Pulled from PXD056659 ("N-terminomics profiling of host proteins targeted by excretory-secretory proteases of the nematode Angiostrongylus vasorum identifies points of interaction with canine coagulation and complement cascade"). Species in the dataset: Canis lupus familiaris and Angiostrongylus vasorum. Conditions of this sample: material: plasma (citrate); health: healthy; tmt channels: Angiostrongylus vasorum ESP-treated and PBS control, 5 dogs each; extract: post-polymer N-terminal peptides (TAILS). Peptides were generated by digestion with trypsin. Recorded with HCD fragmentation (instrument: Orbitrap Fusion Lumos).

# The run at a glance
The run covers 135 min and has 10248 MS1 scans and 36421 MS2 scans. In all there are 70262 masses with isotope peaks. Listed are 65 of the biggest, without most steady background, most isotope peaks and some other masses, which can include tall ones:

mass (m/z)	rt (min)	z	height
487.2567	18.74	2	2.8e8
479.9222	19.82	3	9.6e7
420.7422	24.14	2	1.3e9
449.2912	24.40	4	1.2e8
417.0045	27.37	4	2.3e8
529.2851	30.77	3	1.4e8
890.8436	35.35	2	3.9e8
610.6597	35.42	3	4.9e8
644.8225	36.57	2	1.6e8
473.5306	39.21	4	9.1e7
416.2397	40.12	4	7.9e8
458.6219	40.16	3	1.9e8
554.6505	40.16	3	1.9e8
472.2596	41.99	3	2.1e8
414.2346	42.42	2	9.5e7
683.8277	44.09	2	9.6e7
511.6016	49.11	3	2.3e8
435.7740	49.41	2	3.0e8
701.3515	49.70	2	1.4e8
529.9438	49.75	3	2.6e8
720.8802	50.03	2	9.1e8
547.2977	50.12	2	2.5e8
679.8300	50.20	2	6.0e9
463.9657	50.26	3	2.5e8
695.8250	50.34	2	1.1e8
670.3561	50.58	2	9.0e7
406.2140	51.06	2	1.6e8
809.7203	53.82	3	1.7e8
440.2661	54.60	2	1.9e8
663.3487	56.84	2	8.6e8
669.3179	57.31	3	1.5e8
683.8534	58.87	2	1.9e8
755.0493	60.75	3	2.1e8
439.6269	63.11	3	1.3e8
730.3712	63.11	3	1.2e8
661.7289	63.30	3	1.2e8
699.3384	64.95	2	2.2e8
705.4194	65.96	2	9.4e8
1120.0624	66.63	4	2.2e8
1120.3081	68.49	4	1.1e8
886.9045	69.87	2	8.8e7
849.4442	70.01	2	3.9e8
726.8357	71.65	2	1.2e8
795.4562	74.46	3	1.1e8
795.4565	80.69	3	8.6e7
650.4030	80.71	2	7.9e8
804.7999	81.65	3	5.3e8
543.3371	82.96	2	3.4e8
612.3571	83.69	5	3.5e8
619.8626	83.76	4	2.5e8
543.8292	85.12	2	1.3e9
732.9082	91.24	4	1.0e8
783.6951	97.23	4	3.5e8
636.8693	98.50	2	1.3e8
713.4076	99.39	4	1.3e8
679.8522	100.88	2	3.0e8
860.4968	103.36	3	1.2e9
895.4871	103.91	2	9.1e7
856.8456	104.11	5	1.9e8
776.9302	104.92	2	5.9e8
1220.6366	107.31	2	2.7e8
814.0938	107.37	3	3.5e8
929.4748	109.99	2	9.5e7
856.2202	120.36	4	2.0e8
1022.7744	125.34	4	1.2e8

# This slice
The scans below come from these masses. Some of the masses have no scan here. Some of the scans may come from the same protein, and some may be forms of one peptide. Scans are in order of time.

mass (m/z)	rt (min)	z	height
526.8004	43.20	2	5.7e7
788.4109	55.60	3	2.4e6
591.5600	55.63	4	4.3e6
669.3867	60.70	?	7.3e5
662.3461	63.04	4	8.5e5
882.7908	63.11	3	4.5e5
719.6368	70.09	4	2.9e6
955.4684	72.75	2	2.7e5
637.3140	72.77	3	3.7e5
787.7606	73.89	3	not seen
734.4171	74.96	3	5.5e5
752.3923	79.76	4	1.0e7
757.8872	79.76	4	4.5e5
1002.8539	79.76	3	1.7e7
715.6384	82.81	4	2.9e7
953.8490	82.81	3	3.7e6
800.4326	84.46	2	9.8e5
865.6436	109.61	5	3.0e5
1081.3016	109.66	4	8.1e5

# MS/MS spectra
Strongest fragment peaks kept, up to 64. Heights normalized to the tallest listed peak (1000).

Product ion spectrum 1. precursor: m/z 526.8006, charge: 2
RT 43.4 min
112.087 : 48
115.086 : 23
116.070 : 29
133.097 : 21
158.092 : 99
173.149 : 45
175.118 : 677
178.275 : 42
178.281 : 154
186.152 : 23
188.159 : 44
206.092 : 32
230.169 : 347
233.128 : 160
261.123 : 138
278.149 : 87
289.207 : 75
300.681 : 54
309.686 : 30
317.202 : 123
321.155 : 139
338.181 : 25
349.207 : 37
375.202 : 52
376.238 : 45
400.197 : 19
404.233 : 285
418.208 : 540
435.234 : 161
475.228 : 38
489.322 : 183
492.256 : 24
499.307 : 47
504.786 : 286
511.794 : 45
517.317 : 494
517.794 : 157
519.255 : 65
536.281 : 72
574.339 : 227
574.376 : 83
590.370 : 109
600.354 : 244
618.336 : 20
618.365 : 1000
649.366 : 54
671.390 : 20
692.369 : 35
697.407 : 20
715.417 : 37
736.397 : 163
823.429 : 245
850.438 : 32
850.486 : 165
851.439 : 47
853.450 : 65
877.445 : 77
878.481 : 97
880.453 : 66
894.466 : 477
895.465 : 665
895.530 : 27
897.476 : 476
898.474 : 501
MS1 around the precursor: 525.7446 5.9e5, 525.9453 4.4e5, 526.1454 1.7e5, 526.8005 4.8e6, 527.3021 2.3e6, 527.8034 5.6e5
Top candidate: (+229.16)-SSITPYR
Confidence in the match: high
Not ruled out: none found
What each peak is: imm. R-NH3 (112.087), y1-NH3+ (158.092), y1+ (175.118), intact tag (230.169), int(PY-CO) (233.128), int(PY) (261.123), a1+ (289.207), b1+ (317.202), y2-NH3+ (321.155), y2+ (338.181), a2+ (376.238), b2+ (404.233), y3-NH3+ (418.208), y3+ (435.234), a3+ (489.322), b3-H2O+ (499.307), b3+ (517.317), p-H2O++ (517.794), y4-NH3+ (519.255), y4+ (536.281), a4+ (590.370), b4-H2O+ (600.354), b4+ (618.365), y5+ (649.366), b5-H2O+ (697.407), b5+ (715.417), y6+ (736.397), a6+ (850.486), b6+ (878.481)

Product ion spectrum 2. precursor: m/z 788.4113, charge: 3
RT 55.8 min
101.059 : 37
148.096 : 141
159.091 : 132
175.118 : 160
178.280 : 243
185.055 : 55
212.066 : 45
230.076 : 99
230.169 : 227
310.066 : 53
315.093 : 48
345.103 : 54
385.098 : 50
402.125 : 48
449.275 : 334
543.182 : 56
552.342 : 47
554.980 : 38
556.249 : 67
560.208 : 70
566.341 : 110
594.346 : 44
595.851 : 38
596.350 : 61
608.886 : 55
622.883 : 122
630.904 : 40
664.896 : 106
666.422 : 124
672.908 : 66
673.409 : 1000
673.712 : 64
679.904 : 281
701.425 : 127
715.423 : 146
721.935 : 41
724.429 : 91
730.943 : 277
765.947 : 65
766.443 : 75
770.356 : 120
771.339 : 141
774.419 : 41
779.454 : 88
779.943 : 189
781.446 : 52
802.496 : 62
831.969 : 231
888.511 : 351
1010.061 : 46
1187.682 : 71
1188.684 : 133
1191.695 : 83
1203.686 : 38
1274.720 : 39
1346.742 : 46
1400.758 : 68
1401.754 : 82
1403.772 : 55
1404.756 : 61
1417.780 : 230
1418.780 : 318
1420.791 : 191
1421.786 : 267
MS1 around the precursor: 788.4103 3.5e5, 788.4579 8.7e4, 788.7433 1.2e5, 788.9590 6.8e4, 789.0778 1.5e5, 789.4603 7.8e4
Top candidate: DNDGWITTDPK(+229.16)K(+229.16)QC(+57.02)AR
Confidence in the match: high
Not ruled out: none found
What each peak is: imm. W (159.091), y1+ (175.118), b2-H2O+ (212.066), b2+ (230.076), intact tag (230.169), b3+ (345.103), b4-NH3+ (385.098), b4+ (402.125), y7-NH3++ (664.896), y7++ (673.409), y13+++ (673.712), y9++ (781.446), y10++ (831.969), y11++ (888.511), y13++ (1010.061)

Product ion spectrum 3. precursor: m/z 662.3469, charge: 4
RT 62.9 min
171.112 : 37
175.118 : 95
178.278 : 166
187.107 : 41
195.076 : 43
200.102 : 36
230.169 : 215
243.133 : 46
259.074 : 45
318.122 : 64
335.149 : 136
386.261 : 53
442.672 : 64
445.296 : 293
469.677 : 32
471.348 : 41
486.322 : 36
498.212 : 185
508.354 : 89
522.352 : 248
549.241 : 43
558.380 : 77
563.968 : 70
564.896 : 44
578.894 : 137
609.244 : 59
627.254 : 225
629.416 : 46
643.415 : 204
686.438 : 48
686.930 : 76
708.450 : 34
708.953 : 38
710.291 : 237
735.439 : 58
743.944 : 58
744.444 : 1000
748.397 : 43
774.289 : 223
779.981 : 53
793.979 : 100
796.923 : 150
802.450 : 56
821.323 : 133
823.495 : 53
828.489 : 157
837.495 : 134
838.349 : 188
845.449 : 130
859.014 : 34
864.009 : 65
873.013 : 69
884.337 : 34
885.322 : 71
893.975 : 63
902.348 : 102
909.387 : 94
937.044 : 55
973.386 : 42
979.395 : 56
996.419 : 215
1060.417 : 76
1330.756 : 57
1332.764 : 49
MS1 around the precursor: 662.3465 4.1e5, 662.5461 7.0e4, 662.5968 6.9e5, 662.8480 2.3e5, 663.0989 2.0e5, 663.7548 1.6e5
Top candidate: SK(+229.16)IQK(+229.16)LESDVSAQM(+15.99)EYC(+57.02)R
Confidence in the match: high
Not ruled out: none found
What each peak is: y1+ (175.118), int(VS) (187.107), int(AQ) (200.102), intact tag (230.169), int(LE) (243.133), y2-NH3+ (318.122), y2+ (335.149), b6+++ (386.261), y6-H2O++ (442.672), b2+ (445.296), int(K(+229.16)I) (471.348), int(QK(+229.16)) (486.322), y3+ (498.212), b5++ (522.352), b3+ (558.380), b6++ (578.894), y4-H2O+ (609.244), y4+ (627.254), b7++ (643.415), b4+ (686.438), b8++ (686.930), y5-CH4SO+ (710.291), b9-H2O++ (735.439), b9++ (744.444), y5+ (774.289), b10++ (793.979), b11-H2O++ (828.489), b11++ (837.495), y6-CH4SO+ (838.349), b12-H2O++ (864.009), b12++ (873.013), y6-H2O+ (884.337), y6-NH3+ (885.322), y6+ (902.348), y7-CH4SO+ (909.387), b13++ (937.044), y7+ (973.386), y8-CH4SO+ (996.419), y8+ (1060.417)

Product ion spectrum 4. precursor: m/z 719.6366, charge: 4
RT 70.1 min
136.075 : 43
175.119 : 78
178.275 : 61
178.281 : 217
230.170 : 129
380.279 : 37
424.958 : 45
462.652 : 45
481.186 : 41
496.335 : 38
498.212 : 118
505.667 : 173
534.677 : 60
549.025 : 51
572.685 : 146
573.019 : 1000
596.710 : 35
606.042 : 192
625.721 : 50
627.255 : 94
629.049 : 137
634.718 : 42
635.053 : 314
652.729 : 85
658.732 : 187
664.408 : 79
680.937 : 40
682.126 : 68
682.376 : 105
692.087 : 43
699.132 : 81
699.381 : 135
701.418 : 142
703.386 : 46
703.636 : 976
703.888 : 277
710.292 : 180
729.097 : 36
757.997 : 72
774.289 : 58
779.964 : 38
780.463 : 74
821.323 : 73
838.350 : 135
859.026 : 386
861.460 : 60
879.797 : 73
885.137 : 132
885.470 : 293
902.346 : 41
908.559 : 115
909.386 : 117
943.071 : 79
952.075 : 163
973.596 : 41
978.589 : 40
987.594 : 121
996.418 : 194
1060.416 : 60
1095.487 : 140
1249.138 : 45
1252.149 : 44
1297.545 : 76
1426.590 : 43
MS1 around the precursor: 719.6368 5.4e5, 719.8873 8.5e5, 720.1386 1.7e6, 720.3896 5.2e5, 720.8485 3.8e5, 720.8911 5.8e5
Against scan 3, the neutral mass is about 229.16 Da heavier. Recurring here: that scan's y1+, y3+, y4+, y5+, y6+ and y8+. Shifted by that mass, divided by the ion's charge: scan 3's b6+++ to 462.652, b7++ to 757.997, b9++ to 859.026, b10++ to 908.559, b11++ to 952.075.
Top candidate: (+229.16)-SK(+229.16)IQK(+229.16)LESDVSAQM(+15.99)EYC(+57.02)R
Confidence in the match: high
Not ruled out: none found
What each peak is: imm. Y (136.075), y1+ (175.119), intact tag (230.170), b5+++ (424.958), b6+++ (462.652), y3-NH3+ (481.186), y3+ (498.212), b7+++ (505.667), b8+++ (534.677), b9+++ (573.019), b10+++ (606.042), y4+ (627.255), b11+++ (635.053), b12+++ (658.732), b13+++ (701.418), p-CH4SO++++ (703.636), p-CH4SO++++ M+1 (703.888), y5-CH4SO+ (710.292), b7++ (757.997), y5+ (774.289), y6-CH4SO+ (838.350), b9++ (859.026), y6+ (902.346), b10++ (908.559), y7-CH4SO+ (909.386), b11-H2O++ (943.071), b11++ (952.075), b12-H2O++ (978.589), b12++ (987.594), y8-CH4SO+ (996.418), y8+ (1060.416), y9-CH4SO+ (1095.487), y11-CH4SO+ (1297.545), y12-CH4SO+ (1426.590)

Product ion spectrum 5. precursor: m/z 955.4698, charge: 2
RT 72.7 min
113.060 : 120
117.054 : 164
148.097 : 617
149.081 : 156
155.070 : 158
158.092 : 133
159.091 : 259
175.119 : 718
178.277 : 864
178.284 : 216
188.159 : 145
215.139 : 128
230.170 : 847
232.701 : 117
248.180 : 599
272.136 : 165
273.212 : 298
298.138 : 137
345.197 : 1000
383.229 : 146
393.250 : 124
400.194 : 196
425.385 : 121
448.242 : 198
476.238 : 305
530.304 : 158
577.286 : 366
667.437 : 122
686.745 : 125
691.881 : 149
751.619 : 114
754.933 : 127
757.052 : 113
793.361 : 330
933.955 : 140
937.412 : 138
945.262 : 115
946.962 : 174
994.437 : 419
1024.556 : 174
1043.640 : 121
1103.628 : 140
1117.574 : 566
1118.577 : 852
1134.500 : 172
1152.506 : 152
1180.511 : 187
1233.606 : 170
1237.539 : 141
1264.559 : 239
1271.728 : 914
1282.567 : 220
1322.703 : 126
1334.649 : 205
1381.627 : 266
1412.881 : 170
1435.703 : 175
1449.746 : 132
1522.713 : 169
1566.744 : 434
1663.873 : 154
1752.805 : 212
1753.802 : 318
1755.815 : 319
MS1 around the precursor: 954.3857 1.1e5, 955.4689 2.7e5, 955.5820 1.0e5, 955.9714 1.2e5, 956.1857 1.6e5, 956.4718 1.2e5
Top candidate: (+229.16)-DMTTDSGGWTVIQNR
Confidence in the match: high
Not ruled out: none found
What each peak is: y1-NH3+ (158.092), imm. W (159.091), y1+ (175.119), intact tag (230.170), y2-NH3+ (272.136), b1+ (345.197), y3-NH3+ (400.194), a2+ (448.242), b2+ (476.238), y4+ (530.304), b3+ (577.286), b5+ (793.361), b7+ (937.412), p-NH3++ (946.962), b8+ (994.437), y10+ (1117.574), b9+ (1180.511)

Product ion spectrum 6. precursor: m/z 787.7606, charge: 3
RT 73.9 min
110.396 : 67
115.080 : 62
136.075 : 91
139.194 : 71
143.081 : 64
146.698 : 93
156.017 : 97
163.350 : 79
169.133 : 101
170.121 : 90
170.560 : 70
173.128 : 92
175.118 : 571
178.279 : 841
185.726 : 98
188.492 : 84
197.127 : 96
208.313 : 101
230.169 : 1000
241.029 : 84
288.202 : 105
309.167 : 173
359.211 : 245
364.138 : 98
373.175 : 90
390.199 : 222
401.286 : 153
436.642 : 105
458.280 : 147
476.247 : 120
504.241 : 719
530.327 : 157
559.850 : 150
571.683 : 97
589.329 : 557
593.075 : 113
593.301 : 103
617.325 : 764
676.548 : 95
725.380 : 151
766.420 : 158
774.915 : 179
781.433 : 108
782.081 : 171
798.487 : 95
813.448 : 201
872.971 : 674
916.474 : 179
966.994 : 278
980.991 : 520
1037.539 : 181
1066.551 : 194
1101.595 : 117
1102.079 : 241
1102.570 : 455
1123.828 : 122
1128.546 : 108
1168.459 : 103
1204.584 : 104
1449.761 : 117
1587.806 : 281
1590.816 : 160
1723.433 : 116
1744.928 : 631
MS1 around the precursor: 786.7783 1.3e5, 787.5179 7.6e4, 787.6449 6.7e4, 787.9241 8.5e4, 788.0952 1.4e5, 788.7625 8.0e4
Top candidate: (+229.16)-C(+57.02)NIPVVSGK(+229.16)EC(+57.02)EEIIR
Confidence in the match: high
Not ruled out: none found
What each peak is: int(PV-CO) (169.133), y1+ (175.118), int(PV) (197.127), intact tag (230.169), y2+ (288.202), b1+ (390.199), y3+ (401.286), a2+ (476.247), b2+ (504.241), y4+ (530.327), a3+ (589.329), b3+ (617.325), y10++ (725.380), y11++ (774.915), p-NH3+++ (782.081), b5+ (813.448), y13++ (872.971), b12++ (916.474), b13++ (980.991), b14++ (1037.539), y10+ (1449.761), y13+ (1744.928)

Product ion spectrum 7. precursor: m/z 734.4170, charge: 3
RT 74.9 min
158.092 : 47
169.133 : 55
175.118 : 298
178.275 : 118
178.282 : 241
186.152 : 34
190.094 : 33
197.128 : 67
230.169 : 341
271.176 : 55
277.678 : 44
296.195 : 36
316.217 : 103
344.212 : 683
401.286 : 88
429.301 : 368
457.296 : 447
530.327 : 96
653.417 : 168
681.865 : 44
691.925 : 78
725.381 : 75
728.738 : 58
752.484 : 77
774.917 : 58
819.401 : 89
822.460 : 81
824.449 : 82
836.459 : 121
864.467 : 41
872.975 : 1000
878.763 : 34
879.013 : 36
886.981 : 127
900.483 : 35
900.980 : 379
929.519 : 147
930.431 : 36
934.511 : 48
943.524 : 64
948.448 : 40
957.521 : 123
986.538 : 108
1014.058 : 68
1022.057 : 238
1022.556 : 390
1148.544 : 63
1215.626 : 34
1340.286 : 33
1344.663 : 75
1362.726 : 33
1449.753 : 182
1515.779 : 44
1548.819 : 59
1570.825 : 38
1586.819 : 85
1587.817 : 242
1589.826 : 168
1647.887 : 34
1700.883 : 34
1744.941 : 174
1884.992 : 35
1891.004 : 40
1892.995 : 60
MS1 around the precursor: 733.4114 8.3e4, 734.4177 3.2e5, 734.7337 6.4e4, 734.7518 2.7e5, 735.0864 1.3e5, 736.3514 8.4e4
Compared with scan 6, the neutral mass is about 160.03 Da lighter. The peaks in common include scan 6's y1+, y3+, y4+, y10+, y10++, y11++, y13+ and y13++. Shifted by that mass, divided by the ion's charge: that scan's b2+ to 344.212 (b1+ here), b3+ to 457.296 (b2+ here), b5+ to 653.417 (b4+ here), b12++ to 836.459 (b11++ here), b13++ to 900.980 (b12++ here).
Top candidate: (+229.16)-NIPVVSGK(+229.16)EC(+57.02)EEIIR
Confidence in the match: high
Not ruled out: none found
What each peak is: y1-NH3+ (158.092), int(PV-CO) (169.133), y1+ (175.118), int(PV) (197.128), intact tag (230.169), y2-NH3+ (271.176), int(PVV) (296.195), a1+ (316.217), b1+ (344.212), y3+ (401.286), a2+ (429.301), b2+ (457.296), y4+ (530.327), b4+ (653.417), y9++ (681.865), b9++ (691.925), y10++ (725.381), p-NH3+++ (728.738), b5+ (752.484), y11++ (774.917), y6+ (819.401), y12++ (824.449), b11++ (836.459), y13-NH3++ (864.467), y13++ (872.975), b12++ (900.980), y14++ (929.519), y7-H2O+ (930.431), y7+ (948.448), b13++ (957.521), b14++ (1014.058), y9+ (1362.726), y10+ (1449.753), y11+ (1548.819), y12+ (1647.887), y13+ (1744.941)

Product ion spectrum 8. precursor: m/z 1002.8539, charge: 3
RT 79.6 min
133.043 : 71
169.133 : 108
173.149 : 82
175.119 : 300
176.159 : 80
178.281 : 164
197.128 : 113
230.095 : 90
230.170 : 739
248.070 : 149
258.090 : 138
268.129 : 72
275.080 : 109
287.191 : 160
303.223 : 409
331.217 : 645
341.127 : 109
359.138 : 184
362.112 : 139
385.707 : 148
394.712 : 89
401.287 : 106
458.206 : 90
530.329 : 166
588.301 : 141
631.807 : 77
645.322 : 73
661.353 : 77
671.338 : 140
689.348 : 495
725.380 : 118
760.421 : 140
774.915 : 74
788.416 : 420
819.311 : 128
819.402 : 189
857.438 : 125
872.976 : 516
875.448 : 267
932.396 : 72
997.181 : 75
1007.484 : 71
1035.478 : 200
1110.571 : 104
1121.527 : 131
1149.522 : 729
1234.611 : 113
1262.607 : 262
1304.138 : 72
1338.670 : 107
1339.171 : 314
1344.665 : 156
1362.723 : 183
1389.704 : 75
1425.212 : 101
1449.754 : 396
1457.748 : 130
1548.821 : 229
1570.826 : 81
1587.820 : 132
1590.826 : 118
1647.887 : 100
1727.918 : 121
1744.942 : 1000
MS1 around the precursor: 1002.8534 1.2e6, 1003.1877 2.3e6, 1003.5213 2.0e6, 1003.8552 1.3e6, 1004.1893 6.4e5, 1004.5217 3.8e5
Against scan 6, the neutral mass is about 645.28 Da heavier. Shared peaks include scan 6's y1+, y3+, y4+, y10+, y10++, y11++, y13+ and y13++. Moved by the same mass: scan 6's b1+ to 1035.478 (b7+ here), b2+ to 1149.522 (b8+ here), b3+ to 1262.607 (b9+ here).
Top candidate: (+229.16)-TPC(+57.02)TVSC(+57.02)NIPVVSGK(+229.16)EC(+57.02)EEIIR
Confidence in the match: high
Not ruled out: none found
What each peak is: imm. C(cam) (133.043), int(PV-CO) (169.133), y1+ (175.119), int(PV) (197.128), int(PC(+57.02)-CO) (230.095), intact tag (230.170), int(SC(+57.02)) (248.070), int(PC(+57.02)) (258.090), int(C(+57.02)N) (275.080), a1+ (303.223), b1+ (331.217), int(PC(+57.02)T-H2O) (341.127), int(PC(+57.02)T) (359.138), int(SC(+57.02)N) (362.112), y3+ (401.287), int(PC(+57.02)TV) (458.206), y4+ (530.329), b3+ (588.301), a4+ (661.353), b4-H2O+ (671.338), b4+ (689.348), y10++ (725.380), a5+ (760.421), y11++ (774.915), b5+ (788.416), y6+ (819.402), b6-H2O+ (857.438), y13++ (872.976), b6+ (875.448), p-NH3+++ (997.181), a7+ (1007.484), b7+ (1035.478), a8+ (1121.527), b8+ (1149.522), a9+ (1234.611), b9+ (1262.607), y21++ (1338.670), y21++ M+1 (1339.171), y9+ (1362.723), y10+ (1449.754), y11+ (1548.821), y12+ (1647.887), y13-NH3+ (1727.918), y13+ (1744.942)

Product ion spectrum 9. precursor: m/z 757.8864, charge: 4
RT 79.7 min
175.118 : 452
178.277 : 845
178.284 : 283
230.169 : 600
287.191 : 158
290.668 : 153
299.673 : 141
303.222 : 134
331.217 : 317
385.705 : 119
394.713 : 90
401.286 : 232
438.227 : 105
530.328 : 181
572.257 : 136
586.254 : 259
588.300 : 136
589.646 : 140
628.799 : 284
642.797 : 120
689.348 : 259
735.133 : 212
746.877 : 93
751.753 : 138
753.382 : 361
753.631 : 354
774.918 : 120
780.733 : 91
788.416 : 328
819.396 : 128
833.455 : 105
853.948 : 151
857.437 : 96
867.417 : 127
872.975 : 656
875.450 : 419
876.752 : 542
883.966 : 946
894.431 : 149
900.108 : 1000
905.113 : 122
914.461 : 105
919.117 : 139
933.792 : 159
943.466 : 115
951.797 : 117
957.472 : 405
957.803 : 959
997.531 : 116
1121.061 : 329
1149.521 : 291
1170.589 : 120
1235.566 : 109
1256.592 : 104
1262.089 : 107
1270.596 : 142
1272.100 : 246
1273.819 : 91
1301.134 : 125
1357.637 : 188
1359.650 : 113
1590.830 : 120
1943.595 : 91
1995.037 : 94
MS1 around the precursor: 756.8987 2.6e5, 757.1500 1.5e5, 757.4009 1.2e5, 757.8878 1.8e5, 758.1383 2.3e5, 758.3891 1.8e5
Compared with scan 8, the neutral mass is about 21.98 Da heavier. Shared peaks include scan 8's b4+, b5+, b6+, b8+, y1+, y3+, y4+ and y6+. Moved by the same mass, divided by the ion's charge: that scan's y13++ to 883.966.
Top candidate: (+229.16)-TPC(+57.02)TVSC(+57.02)NIPVVSGK(+229.16)EC(+57.02)EEIIR with a sodium ion in place of a proton (+21.982 Da) (unlocalised)
Confidence in the match: fairly high
Not ruled out: none found
What each peak is: y1+ (175.118), intact tag (230.169), a1+ (303.222), b1+ (331.217), y3+ (401.286), y4+ (530.328), b3+ (588.300), y13+++ (589.646), b4+ (689.348), p-H2O++++ (753.382), p-NH3++++ (753.631), y18+++ (780.733), b5+ (788.416), y6+ (819.396), b6-H2O+ (857.437), b6+ (875.450), y13++ (883.966), y21+++ (900.108), y15++ (997.531), y17++ (1121.061), b8+ (1149.521), y18++ (1170.589), y20++ (1301.134), b10+ (1359.650)

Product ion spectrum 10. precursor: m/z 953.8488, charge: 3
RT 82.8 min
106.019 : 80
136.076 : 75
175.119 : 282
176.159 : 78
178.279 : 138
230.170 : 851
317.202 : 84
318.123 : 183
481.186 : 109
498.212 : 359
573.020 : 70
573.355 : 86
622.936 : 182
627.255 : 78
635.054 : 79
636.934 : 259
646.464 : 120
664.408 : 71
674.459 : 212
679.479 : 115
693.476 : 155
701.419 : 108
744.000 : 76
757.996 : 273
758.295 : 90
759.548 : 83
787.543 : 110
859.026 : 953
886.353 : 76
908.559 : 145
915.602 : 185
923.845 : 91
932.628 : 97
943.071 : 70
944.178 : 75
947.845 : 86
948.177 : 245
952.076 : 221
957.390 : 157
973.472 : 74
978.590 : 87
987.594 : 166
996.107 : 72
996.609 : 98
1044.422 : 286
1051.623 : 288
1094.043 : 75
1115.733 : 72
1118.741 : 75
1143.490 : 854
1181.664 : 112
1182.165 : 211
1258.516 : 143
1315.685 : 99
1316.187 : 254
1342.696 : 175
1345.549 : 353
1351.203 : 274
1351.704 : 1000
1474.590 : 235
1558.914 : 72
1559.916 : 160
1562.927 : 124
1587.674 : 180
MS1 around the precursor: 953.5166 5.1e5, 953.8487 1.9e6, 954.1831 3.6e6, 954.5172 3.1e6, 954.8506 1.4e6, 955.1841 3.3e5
Relative to scan 4, the neutral mass is about 15.99 Da lighter. Recurring here: scan 4's b7++, b9++, b10++, b11++, b12++, y1+, y3+ and y4+. Moved by the same mass: scan 4's y5+ to 758.295, y6+ to 886.353, y8+ to 1044.422.
Top candidate: (+229.16)-SK(+229.16)IQK(+229.16)LESDVSAQMEYC(+57.02)R
Confidence in the match: high
Not ruled out: none found
What each peak is: imm. Y (136.076), y1+ (175.119), intact tag (230.170), b1+ (317.202), y2-NH3+ (318.123), y3-NH3+ (481.186), y3+ (498.212), y4+ (627.255), b5++ (636.934), a2+ (646.464), b2+ (674.459), b6++ (693.476), b7++ (757.996), y5+ (758.295), a3+ (759.548), b3+ (787.543), b9++ (859.026), y6+ (886.353), b10++ (908.559), b4+ (915.602), b11-H2O++ (943.071), p-H2O+++ (947.845), p-NH3+++ (948.177), b11++ (952.076), y7+ (957.390), b12-H2O++ (978.590), b12++ (987.594), y8+ (1044.422), b13++ (1051.623), y9+ (1143.490), b15++ (1181.664), b15++ M+1 (1182.165), y10+ (1258.516), y11+ (1345.549), y12+ (1474.590), y13+ (1587.674)

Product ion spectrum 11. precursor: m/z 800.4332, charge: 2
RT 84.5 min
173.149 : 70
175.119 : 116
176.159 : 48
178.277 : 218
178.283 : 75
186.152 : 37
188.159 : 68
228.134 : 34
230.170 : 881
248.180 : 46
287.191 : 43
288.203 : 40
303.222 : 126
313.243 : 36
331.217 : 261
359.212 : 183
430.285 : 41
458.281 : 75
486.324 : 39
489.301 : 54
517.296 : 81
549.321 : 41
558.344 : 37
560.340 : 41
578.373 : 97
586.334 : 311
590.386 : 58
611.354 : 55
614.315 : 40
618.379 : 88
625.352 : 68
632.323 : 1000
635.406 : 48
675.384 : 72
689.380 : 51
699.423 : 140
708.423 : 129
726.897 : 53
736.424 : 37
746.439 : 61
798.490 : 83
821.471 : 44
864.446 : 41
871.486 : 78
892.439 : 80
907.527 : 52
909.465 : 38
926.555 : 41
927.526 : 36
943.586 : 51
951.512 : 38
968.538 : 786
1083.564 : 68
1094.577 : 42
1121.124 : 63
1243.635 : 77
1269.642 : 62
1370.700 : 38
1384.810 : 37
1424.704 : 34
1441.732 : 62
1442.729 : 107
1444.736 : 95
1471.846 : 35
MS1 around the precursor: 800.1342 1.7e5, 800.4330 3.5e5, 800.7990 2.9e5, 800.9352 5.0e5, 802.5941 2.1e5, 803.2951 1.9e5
Top candidate: (+229.16)-TWDPYK(+229.16)QGF
Confidence in the match: high
Not ruled out: none found
What each peak is: intact tag (230.170), a1+ (303.222), b1+ (331.217), int(K(+229.16)Q) (486.324), a2+ (489.301), b2+ (517.296), b3-H2O+ (614.315), int(PYK(+229.16)) (618.379), b6++ (625.352), b3+ (632.323), b7++ (689.380), y4+ (708.423), int(PYK(+229.16)Q) (746.439), a5+ (864.446), y5+ (871.486), b5+ (892.439), y6-NH3+ (951.512), y6+ (968.538), y7+ (1083.564), y8+ (1269.642)

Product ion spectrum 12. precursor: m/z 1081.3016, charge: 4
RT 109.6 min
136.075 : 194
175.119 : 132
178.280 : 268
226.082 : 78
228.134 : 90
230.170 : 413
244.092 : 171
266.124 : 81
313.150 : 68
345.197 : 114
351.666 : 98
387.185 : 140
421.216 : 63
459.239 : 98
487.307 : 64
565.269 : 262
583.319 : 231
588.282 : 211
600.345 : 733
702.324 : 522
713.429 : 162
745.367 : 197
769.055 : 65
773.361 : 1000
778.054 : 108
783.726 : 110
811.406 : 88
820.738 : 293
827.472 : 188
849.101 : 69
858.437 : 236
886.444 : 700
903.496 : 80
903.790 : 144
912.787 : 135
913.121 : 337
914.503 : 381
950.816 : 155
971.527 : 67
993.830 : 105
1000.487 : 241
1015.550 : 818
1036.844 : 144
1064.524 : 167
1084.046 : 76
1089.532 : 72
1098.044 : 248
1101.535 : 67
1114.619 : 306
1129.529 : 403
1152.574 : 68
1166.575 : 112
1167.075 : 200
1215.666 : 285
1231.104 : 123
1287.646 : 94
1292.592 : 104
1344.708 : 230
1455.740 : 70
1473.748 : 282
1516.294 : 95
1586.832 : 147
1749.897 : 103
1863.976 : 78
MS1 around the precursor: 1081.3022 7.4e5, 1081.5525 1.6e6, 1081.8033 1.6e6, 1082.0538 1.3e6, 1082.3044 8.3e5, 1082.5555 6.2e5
Top candidate: (+229.16)-DNENAINEYSSELEK(+229.16)HQLYIEETVTSNIPTNLR
Confidence in the match: high
Not ruled out: none found
What each peak is: imm. Y (136.075), y1+ (175.119), int(NE-H2O) (226.082), int(IN) (228.134), intact tag (230.170), int(NE) (244.092), int(HQ) (266.124), int(PTN) (313.150), b1+ (345.197), b2+ (459.239), int(EK(+229.16)) (487.307), y5-NH3+ (583.319), b3+ (588.282), y5+ (600.345), b4+ (702.324), y6+ (713.429), a5+ (745.367), b5+ (773.361), b16+++ (778.054), b17+++ (820.738), y7+ (827.472), b18+++ (858.437), b6+ (886.444), b19+++ (912.787), b19+++ M+1 (913.121), y8+ (914.503), b7+ (1000.487), y9+ (1015.550), b15-NH3++ (1089.532), b15++ (1098.044), a8+ (1101.535), y10+ (1114.619), b8+ (1129.529), b16++ (1166.575), b16++ M+1 (1167.075), y11+ (1215.666), b9+ (1292.592), y12+ (1344.708), y13-H2O+ (1455.740), y13+ (1473.748), y14+ (1586.832), y15+ (1749.897)

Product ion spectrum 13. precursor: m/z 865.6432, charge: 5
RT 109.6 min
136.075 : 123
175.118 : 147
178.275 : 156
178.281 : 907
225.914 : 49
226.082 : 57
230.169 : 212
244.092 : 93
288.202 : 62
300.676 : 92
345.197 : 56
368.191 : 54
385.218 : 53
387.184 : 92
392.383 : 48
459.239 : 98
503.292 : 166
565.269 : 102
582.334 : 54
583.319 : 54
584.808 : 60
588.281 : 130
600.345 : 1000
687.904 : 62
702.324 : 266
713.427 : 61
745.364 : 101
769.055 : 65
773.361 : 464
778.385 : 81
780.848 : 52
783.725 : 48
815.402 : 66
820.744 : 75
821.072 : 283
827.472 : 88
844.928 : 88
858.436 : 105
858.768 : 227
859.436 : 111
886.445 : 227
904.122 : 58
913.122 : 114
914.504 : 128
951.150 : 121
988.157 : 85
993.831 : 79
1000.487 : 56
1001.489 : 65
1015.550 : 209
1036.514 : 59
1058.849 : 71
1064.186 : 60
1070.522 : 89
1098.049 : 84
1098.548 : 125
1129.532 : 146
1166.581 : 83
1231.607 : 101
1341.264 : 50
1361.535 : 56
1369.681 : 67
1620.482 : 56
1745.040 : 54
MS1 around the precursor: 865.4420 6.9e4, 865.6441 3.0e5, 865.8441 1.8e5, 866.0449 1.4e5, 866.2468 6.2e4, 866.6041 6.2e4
Top candidate: (+229.16)-DNENAINEYSSELEK(+229.16)HQLYIEETVTSNIPTNLR with an M+2 precursor
Confidence in the match: high
Not ruled out: none found
What each peak is: imm. Y (136.075), y1+ (175.118), int(NE-H2O) (226.082), intact tag (230.169), int(NE) (244.092), y2+ (288.202), y5++ (300.676), b1+ (345.197), y3-NH3+ (385.218), b2+ (459.239), y4+ (503.292), y5-H2O+ (582.334), y5-NH3+ (583.319), b3+ (588.281), y5+ (600.345), b4+ (702.324), y6+ (713.427), a5+ (745.364), b5+ (773.361), b17+++ (820.744), b17+++ M+1 (821.072), y7+ (827.472), b18+++ (858.436), b18+++ M+1 (858.768), b6+ (886.445), y8+ (914.504), b7+ (1000.487), b7+ M+1 (1001.489), y9+ (1015.550), b22+++ (1036.514), b15++ (1098.049), b15++ M+1 (1098.548), b8+ (1129.532), b16++ (1166.581)

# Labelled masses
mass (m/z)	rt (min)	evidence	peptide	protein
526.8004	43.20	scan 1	(+229.16)-SSITPYR	FGB
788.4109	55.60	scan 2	DNDGWITTDPK(+229.16)K(+229.16)QC(+57.02)AR	FGB
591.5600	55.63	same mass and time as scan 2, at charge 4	DNDGWITTDPK(+229.16)K(+229.16)QC(+57.02)AR	FGB
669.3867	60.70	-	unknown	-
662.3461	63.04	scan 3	SK(+229.16)IQK(+229.16)LESDVSAQM(+15.99)EYC(+57.02)R	FGB
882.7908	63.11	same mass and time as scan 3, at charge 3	SK(+229.16)IQK(+229.16)LESDVSAQM(+15.99)EYC(+57.02)R	FGB
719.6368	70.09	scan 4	(+229.16)-SK(+229.16)IQK(+229.16)LESDVSAQM(+15.99)EYC(+57.02)R	FGB
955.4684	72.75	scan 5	(+229.16)-DMTTDSGGWTVIQNR	FGB
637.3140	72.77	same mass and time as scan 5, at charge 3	(+229.16)-DMTTDSGGWTVIQNR	FGB
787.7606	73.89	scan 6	(+229.16)-C(+57.02)NIPVVSGK(+229.16)EC(+57.02)EEIIR	FGB
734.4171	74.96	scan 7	(+229.16)-NIPVVSGK(+229.16)EC(+57.02)EEIIR	FGB
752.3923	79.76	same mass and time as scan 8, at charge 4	(+229.16)-TPC(+57.02)TVSC(+57.02)NIPVVSGK(+229.16)EC(+57.02)EEIIR	FGB
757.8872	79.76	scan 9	(+229.16)-TPC(+57.02)TVSC(+57.02)NIPVVSGK(+229.16)EC(+57.02)EEIIR with a sodium ion in place of a proton (+21.982 Da) (unlocalised)	FGB
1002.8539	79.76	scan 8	(+229.16)-TPC(+57.02)TVSC(+57.02)NIPVVSGK(+229.16)EC(+57.02)EEIIR	FGB
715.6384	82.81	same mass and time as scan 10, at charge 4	(+229.16)-SK(+229.16)IQK(+229.16)LESDVSAQMEYC(+57.02)R	FGB
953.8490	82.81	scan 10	(+229.16)-SK(+229.16)IQK(+229.16)LESDVSAQMEYC(+57.02)R	FGB
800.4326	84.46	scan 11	(+229.16)-TWDPYK(+229.16)QGF	FGB
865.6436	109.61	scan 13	(+229.16)-DNENAINEYSSELEK(+229.16)HQLYIEETVTSNIPTNLR with an M+2 precursor	FGB
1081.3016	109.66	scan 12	(+229.16)-DNENAINEYSSELEK(+229.16)HQLYIEETVTSNIPTNLR	FGB

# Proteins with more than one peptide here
- Scans 1, 2, 3, 4, 5, 6, 7, 8, 9, 10, 11, 12 and 13: 9 peptides of Fibrinogen beta chain (FGB, A0A8C0SGZ1, Canis lupus). These scans cover residues 168-200, 211-250, 265-271, 275-289, 299-307 and 415-430 of its 495 residues.